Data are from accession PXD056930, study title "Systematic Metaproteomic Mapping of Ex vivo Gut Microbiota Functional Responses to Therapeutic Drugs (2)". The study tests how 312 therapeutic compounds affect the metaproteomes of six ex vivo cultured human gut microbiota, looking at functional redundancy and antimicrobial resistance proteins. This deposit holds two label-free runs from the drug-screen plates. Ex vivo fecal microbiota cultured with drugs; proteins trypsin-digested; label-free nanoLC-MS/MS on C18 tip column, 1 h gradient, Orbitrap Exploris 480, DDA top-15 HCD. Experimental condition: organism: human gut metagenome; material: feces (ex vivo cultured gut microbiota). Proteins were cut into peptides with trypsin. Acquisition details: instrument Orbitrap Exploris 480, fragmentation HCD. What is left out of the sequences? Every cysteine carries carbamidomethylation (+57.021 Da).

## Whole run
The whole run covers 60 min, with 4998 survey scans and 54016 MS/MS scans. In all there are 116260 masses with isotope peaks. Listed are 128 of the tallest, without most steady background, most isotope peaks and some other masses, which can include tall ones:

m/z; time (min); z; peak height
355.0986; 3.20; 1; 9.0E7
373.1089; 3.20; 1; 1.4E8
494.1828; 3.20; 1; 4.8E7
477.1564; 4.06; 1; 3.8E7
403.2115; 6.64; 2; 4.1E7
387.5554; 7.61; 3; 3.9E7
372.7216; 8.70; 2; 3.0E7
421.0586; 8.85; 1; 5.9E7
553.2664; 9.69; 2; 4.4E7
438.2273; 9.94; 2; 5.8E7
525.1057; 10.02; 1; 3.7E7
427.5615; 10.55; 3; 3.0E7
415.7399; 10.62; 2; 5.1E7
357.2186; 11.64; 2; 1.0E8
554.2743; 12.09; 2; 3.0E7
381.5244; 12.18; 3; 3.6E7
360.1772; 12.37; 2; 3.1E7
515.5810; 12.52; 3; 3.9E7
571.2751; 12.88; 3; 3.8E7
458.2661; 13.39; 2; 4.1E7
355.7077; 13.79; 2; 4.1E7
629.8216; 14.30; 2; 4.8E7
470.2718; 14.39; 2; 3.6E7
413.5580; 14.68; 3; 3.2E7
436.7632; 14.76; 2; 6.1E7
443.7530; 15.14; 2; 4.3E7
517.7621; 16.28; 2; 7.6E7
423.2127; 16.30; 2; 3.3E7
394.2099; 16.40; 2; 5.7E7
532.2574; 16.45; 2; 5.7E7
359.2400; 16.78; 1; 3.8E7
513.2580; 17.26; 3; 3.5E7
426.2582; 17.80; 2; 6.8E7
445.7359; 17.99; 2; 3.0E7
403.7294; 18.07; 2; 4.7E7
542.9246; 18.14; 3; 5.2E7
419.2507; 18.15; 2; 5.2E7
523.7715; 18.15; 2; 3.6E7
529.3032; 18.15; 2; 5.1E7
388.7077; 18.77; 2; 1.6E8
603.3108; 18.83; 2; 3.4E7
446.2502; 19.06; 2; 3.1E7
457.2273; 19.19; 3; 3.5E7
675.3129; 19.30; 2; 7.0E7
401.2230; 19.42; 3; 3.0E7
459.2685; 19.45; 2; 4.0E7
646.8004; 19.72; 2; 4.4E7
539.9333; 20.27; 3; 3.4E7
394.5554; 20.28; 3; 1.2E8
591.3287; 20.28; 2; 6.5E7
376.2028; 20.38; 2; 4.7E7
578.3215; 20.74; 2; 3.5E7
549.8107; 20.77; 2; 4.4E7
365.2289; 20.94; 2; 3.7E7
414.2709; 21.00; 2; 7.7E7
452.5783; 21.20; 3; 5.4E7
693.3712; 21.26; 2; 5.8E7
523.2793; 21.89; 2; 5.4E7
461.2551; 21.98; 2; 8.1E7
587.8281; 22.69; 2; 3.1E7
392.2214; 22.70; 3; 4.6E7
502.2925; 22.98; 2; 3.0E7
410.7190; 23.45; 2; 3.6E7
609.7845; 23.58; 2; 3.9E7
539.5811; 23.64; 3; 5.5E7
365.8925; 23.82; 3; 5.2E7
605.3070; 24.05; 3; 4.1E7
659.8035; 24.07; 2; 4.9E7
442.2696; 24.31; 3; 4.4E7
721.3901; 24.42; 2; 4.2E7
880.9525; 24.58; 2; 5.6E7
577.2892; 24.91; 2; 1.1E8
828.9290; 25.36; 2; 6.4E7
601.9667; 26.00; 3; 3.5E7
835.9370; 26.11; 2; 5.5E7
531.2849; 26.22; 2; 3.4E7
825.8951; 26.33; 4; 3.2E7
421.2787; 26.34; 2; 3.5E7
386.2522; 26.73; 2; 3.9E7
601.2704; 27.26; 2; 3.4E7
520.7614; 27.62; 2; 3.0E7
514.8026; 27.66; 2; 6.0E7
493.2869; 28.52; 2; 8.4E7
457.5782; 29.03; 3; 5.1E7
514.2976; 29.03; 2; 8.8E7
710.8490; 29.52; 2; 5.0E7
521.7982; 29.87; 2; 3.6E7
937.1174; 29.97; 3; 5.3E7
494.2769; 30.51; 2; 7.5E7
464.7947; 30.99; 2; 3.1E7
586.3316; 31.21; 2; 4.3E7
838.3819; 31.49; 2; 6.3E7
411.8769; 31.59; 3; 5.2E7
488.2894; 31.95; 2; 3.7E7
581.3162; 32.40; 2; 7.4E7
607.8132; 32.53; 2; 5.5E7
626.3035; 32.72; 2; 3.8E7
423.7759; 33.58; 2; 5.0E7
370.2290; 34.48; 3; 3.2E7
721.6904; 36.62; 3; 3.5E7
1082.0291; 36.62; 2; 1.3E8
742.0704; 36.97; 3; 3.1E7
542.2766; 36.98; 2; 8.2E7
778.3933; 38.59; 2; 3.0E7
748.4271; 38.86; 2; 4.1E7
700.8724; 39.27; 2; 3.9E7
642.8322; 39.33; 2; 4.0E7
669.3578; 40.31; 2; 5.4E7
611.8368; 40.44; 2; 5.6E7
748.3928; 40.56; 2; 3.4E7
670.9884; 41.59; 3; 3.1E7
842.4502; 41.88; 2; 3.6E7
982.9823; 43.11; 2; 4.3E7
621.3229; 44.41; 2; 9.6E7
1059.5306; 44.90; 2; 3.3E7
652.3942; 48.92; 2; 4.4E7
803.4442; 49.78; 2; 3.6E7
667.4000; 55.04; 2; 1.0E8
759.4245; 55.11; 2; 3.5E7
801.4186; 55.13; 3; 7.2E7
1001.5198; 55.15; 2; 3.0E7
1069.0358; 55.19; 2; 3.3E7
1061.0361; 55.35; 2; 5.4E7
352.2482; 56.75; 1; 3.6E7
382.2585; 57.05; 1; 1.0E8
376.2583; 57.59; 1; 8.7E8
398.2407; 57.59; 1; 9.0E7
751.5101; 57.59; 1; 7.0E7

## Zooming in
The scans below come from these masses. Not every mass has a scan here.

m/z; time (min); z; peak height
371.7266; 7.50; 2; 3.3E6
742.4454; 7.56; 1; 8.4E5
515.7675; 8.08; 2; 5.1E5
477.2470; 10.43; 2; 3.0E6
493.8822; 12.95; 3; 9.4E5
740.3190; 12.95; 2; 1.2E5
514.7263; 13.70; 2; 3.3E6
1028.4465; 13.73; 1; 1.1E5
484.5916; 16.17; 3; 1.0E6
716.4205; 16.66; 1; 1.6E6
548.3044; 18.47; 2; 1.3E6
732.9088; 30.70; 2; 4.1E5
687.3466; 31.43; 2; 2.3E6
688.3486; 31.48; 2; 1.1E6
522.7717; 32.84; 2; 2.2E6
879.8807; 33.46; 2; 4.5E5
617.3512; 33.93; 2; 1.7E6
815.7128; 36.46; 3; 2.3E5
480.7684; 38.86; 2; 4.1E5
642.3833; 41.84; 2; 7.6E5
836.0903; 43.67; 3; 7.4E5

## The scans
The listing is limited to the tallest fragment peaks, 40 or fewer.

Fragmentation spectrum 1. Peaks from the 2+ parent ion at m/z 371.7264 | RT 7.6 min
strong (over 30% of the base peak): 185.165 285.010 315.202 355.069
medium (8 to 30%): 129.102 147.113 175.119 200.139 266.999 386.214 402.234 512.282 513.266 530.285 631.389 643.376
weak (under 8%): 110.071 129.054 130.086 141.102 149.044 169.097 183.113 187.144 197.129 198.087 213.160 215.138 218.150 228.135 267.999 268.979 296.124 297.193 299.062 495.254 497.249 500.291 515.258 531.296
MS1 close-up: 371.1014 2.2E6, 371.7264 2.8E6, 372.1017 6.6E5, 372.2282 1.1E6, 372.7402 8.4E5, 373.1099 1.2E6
First choice: VIQSPAK
Conf.: secure, 99%
Fragment annotation: 185.17 a_2, 315.20 y_3, 129.10 y_1-H2O, 513.27 y_5-NH3, 402.23 y_4, 147.11 y_1, 643.38 y_6, 512.28 y_5-H2O, 200.14 y_2-H2O, 213.16 b_2, 218.15 y_2, 130.09 y_1-NH3, 297.19 y_3-H2O

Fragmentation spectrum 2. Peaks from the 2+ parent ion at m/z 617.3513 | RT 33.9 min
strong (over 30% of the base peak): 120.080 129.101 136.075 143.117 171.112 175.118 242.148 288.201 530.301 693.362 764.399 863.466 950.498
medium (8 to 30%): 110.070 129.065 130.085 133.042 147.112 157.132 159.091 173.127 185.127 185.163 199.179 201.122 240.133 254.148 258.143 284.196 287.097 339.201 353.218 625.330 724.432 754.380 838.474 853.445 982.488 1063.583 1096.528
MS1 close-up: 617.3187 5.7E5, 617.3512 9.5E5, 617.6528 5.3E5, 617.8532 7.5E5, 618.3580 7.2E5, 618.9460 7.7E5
First choice: VALSVAYGALNR
Conf.: secure, 99%
Fragment annotation: 764.40 y_7, 136.08 immonium Y, 171.11 b_2, 950.50 y_9, 693.36 y_6, 175.12 y_1, 863.47 y_8, 143.12 a_2, 530.30 y_5, 242.15 int. GAL, 173.13 int. LS-CO, 201.12 int. LS, 1063.58 y_10, 353.22 b_4-H2O, 185.13 int. AL, 157.13 int. AL-CO, 129.07 int. GA, 258.14 int. SVA, 240.13 int. SVA-H2O, 284.20 b_3

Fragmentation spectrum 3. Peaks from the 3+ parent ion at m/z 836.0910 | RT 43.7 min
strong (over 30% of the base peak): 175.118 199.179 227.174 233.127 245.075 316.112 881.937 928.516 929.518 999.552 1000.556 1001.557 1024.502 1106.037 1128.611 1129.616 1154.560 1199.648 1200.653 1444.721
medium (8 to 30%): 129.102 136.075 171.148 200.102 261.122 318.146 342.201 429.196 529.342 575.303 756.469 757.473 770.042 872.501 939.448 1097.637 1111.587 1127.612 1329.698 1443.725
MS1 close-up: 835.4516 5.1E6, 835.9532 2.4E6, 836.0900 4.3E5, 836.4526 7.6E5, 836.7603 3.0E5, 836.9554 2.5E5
First choice: VVPYGLDANEAIDYDRVEQLAR
Conf.: probable, 90%
Fragment annotation: 1024.50 y_18++, 1106.04 y_19++, 1154.56 y_20++, 175.12 y_1, 881.94 y_15++, 171.15 a_2, 939.45 y_16++, 136.08 immonium Y, 429.20 int. EAID, 770.04 y_20+++, 318.15 int. PYG, 575.30 y_9++
Likely co-fragmented peptide: LLDEAQAGDNIGALLR (2+, m/z 834.95): 227.17 b_2, 342.20 b_3, 529.34 y_5, 756.47 y_7, 928.52 y_9, 999.55 y_10, 1127.61 y_11

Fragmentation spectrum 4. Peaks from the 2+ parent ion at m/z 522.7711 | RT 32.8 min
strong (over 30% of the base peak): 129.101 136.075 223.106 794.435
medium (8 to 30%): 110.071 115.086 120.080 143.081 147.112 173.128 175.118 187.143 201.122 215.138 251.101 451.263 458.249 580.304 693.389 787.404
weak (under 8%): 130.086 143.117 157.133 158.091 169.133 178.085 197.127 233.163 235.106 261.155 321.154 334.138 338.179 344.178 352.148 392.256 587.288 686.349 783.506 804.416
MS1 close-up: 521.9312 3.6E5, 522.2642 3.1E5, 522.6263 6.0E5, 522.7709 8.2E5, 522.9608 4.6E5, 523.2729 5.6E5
First choice: SYTLELYR
Conf.: secure, 99%
Fragment annotation: 223.11 a_2, 794.44 y_6, 136.08 immonium Y, 580.30 y_4, 175.12 y_1, 693.39 y_5, 187.14 int. TL-CO, 251.10 b_2, 451.26 y_3, 215.14 int. TL, 338.18 y_2, 197.13 int. TL-H2O, 321.15 y_2-NH3, 334.14 b_3-H2O, 352.15 b_3, 344.18 int. TLE, 158.09 y_1-NH3

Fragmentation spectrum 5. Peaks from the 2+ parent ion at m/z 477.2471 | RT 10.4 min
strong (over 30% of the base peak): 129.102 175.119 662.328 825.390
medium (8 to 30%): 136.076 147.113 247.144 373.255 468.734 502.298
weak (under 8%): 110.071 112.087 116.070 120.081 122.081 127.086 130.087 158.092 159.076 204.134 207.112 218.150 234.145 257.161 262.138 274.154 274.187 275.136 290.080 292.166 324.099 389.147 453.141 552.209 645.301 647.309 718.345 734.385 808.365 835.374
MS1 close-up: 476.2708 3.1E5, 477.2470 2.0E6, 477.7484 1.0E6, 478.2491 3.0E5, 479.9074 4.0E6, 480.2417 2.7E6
First choice: KYCEVVR
Conf.: secure, 99%
Fragment annotation: 825.39 y_6, 662.33 y_5, 175.12 y_1, 136.08 immonium Y, 502.30 y_4, 468.73 precursor-NH3++, 373.26 y_3, 274.19 y_2, 389.15 int. CEV, 453.14 int. YCE, 274.15 b_2-H2O, 158.09 y_1-NH3, 257.16 y_2-NH3, 290.08 int. CE, 645.30 y_5-NH3, 292.17 b_2, 324.10 int. YC, 275.14 b_2-NH3, 552.21 int. YCEV, 808.37 y_6-NH3, 112.09 immonium R-NH3

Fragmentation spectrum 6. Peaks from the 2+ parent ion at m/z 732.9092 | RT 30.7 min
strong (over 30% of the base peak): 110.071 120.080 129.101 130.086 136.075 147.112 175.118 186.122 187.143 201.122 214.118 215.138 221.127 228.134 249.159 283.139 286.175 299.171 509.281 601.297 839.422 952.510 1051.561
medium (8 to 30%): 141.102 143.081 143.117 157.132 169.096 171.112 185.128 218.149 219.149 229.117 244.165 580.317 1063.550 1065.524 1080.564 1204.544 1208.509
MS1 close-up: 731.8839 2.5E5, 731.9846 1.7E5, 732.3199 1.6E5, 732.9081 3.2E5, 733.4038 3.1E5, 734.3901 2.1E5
First choice: TLAVQIGTTGAAYAK
Conf.: secure, 99%
Fragment annotation: 136.08 immonium Y, 129.10 y_1-H2O, 286.18 b_3, 215.14 b_2, 147.11 y_1, 187.14 a_2, 839.42 y_9, 201.12 y_2-NH3, 952.51 y_10, 130.09 y_1-NH3, 299.17 int. AVQ, 218.15 y_2, 1080.56 y_11

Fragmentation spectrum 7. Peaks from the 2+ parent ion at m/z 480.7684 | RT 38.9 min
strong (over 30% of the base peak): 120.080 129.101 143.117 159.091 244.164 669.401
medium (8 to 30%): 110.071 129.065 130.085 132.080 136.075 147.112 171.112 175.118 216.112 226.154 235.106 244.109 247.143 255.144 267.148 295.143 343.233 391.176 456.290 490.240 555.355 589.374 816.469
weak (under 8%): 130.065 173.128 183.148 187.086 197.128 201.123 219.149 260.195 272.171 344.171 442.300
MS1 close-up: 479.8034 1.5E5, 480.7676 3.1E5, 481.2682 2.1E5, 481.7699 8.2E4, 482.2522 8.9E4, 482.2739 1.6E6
First choice: GAGWFVVPK
Conf.: secure, 99%
Fragment annotation: 120.08 immonium F, 244.16 y_2, 159.09 immonium W, 129.10 y_1-H2O, 129.07 b_2, 147.11 y_1, 216.11 int. GW-CO, 244.11 int. GW, 391.18 int. GWF, 226.15 y_2-H2O, 130.09 y_1-NH3, 490.24 int. GWFV, 247.14 int. FV, 343.23 y_3, 197.13 int. VP, 219.15 int. FV-CO, 442.30 y_4

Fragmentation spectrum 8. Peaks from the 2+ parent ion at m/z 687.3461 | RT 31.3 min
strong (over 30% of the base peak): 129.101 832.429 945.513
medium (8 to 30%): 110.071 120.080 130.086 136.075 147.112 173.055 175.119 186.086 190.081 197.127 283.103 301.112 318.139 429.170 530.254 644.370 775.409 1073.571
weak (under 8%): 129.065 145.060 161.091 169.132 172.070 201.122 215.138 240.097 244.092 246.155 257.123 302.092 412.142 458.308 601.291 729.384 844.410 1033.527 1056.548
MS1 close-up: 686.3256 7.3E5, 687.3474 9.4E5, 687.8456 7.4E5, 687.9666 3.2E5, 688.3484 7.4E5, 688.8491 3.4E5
First choice: DGQQIGMGEVLAR
Conf.: secure, 99%
Fragment annotation: 832.43 y_8, 945.51 y_9, 301.11 b_3, 644.37 y_6, 175.12 y_1, 429.17 b_4, 1073.57 y_10, 173.06 b_2, 775.41 y_7, 283.10 b_3-H2O, 412.14 b_4-NH3, 458.31 y_4, 1056.55 y_10-NH3, 145.06 a_2, 257.12 int. QQ, 246.16 y_2
Likely co-fragmented peptide: GGAEFM[Oxidation]DYSMIDKAPEER (3+, m/z 687.97): 186.09 b_3, 530.25 y_4, 601.29 y_5, 729.38 y_6, 844.41 y_7

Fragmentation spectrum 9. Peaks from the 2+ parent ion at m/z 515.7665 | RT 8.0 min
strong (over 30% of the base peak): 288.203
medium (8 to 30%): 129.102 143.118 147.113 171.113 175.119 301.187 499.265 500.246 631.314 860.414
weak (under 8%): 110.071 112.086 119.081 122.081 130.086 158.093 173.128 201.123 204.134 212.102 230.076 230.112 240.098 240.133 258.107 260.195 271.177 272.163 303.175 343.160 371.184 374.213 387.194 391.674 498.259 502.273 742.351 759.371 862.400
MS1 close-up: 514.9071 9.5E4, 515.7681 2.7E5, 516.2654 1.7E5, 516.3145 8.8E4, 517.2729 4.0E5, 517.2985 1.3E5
First choice: GITQEQAQR
Conf.: secure, 99%
Fragment annotation: 175.12 y_1, 143.12 a_2, 631.31 y_5, 860.41 y_7, 171.11 b_2, 759.37 y_6, 502.27 y_4, 374.21 y_3, 158.09 y_1-NH3, 742.35 y_6-NH3, 272.16 b_3, 112.09 immonium R-NH3, 371.18 y_6-H2O++, 303.18 y_2

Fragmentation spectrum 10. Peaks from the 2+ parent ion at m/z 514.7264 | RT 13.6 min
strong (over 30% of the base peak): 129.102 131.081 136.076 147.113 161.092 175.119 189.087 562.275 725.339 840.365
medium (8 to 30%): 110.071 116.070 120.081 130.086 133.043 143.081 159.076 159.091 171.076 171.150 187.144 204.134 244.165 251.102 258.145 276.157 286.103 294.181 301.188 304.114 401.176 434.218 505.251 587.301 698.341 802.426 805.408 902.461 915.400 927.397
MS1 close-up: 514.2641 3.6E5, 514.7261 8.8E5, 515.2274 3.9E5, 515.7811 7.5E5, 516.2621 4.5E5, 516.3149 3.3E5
First choice: TSDYGAQMR
Conf.: secure, 99%
Fragment annotation: 562.28 y_5, 725.34 y_6, 161.09 a_2, 840.37 y_7, 136.08 immonium Y, 175.12 y_1, 189.09 b_2, 286.10 b_3-H2O, 927.40 y_8, 304.11 b_3, 171.08 b_2-H2O, 505.25 y_4, 434.22 y_3

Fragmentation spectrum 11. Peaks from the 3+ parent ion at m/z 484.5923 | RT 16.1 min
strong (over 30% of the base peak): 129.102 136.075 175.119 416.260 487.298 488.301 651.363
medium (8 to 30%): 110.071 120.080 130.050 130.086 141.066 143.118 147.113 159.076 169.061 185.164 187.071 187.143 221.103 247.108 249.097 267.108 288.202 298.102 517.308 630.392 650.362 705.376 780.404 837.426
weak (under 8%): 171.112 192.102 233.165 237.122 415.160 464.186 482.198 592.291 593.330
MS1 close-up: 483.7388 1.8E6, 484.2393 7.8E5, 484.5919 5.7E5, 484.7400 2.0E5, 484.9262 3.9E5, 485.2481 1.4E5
First choice: EHGSAPDKLTLQR
Conf.: secure, 99%
Fragment annotation: 175.12 y_1, 416.26 y_3, 517.31 y_4, 110.07 immonium H, 630.39 y_5, 249.10 b_2-H2O, 267.11 b_2, 464.19 b_5-H2O, 482.20 b_5, 593.33 y_11++

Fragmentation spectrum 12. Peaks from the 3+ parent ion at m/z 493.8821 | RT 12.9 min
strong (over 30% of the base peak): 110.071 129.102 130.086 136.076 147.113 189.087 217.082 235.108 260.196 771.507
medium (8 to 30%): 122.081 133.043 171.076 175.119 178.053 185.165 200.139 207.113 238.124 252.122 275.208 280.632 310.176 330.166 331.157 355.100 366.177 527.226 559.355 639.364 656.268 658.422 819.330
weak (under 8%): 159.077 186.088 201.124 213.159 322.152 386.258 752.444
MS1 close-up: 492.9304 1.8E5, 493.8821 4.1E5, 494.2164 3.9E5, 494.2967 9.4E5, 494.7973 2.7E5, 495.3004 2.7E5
First choice: HLDHGTYEGCYK
Conf.: secure, 99%
Fragment annotation: 129.10 y_1-H2O, 136.08 immonium Y, 147.11 y_1, 110.07 immonium H, 130.09 y_1-NH3, 252.12 b_4++, 527.23 y_4, 280.63 b_5++, 366.18 b_3, 819.33 y_6, 656.27 y_5, 133.04 immonium C(cam), 310.18 y_2, 331.16 b_6++, 322.15 b_6-H2O++

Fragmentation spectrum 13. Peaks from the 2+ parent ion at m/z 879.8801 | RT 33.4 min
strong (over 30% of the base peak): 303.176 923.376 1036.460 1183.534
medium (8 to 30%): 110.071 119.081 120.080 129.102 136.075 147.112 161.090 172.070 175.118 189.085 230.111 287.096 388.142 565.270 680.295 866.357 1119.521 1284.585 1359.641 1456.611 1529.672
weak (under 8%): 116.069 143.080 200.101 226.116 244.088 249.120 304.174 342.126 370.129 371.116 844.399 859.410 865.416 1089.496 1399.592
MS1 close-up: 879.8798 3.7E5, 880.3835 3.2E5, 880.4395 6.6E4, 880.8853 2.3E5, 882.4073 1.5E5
First choice: STNGDTFLGGEDFDQR
Conf.: secure, 99%
Fragment annotation: 923.38 y_8, 303.18 y_2, 1036.46 y_9, 1183.53 y_10, 1284.59 y_11, 175.12 y_1, 866.36 y_7, 565.27 y_4, 120.08 immonium F, 680.30 y_5, 1456.61 y_13, 287.10 int. NGD, 189.09 b_2, 172.07 int. NG, 161.09 a_2, 388.14 int. TNGD, 1399.59 y_12, 249.12 int. TF

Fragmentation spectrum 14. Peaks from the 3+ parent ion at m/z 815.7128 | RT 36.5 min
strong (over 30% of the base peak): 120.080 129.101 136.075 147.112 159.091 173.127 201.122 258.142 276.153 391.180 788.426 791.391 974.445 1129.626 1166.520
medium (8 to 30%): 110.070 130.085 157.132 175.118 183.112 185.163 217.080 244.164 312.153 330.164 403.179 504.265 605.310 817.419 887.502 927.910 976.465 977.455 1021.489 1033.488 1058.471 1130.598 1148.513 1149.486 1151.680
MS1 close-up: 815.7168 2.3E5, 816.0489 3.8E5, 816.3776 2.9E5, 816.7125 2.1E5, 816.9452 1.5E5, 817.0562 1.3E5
First choice: ISEYVGRDTFEDGGQWTIDEK
Conf.: secure, 99%
Fragment annotation: 129.10 y_1-H2O, 136.08 immonium Y, 120.08 immonium F, 201.12 b_2, 147.11 y_1, 173.13 a_2, 276.15 y_2, 391.18 y_3, 159.09 immonium W, 258.14 y_2-H2O, 791.39 y_6, 1166.52 y_20++, 312.15 b_3-H2O, 605.31 y_5, 1033.49 y_9, 183.11 b_2-H2O, 217.08 int. SE, 330.16 b_3, 130.09 y_1-NH3, 1058.47 y_18++, 1148.51 y_10, 1021.49 b_9, 976.47 y_8, 504.27 y_4

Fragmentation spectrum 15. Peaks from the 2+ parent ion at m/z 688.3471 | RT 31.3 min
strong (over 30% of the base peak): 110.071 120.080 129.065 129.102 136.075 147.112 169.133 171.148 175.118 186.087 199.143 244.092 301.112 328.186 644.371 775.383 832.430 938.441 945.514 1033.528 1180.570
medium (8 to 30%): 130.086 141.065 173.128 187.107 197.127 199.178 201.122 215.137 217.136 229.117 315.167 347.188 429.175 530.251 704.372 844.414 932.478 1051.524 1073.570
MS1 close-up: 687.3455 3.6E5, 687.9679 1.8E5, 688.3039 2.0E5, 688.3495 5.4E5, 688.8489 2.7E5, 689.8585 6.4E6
First choice: DGQQIGMGEVLAR with an M+2 precursor
Conf.: probable, 90%
Fragment annotation: 832.43 y_8, 175.12 y_1, 945.51 y_9, 644.37 y_6, 301.11 b_3, 429.18 b_4, 1073.57 y_10

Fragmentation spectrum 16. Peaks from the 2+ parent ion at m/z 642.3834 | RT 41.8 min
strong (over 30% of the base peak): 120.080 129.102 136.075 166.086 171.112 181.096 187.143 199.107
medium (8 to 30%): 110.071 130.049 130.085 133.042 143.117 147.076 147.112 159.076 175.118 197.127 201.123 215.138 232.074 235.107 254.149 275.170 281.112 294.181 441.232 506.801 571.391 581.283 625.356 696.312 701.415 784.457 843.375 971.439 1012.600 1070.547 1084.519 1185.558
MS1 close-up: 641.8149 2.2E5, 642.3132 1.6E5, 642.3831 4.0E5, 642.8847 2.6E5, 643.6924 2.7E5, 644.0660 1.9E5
First choice: ASLPTIELALKQ
Conf.: probable, 85%
Fragment annotation: 147.08 y_1, 1012.60 y_9, 275.17 y_2, 254.15 b_3-H2O, 506.80 y_9++, 159.08 b_2, 701.42 y_6, 130.05 y_1-NH3

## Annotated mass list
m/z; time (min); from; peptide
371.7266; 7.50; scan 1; VIQSPAK
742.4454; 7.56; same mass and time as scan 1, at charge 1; VIQSPAK
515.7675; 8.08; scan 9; GITQEQAQR
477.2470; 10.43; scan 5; KYCEVVR
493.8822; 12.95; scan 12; HLDHGTYEGCYK
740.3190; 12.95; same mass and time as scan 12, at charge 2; HLDHGTYEGCYK
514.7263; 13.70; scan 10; TSDYGAQMR
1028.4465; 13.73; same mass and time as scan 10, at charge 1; TSDYGAQMR
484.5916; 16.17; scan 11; EHGSAPDKLTLQR
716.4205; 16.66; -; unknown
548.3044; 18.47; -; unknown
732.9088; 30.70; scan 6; TLAVQIGTTGAAYAK
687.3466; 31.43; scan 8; DGQQIGMGEVLAR
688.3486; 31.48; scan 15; DGQQIGMGEVLAR with an M+2 precursor
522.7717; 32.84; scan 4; SYTLELYR
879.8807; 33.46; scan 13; STNGDTFLGGEDFDQR
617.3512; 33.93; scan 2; VALSVAYGALNR
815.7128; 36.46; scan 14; ISEYVGRDTFEDGGQWTIDEK
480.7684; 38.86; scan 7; GAGWFVVPK
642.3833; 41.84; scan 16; ASLPTIELALKQ
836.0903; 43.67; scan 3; VVPYGLDANEAIDYDRVEQLAR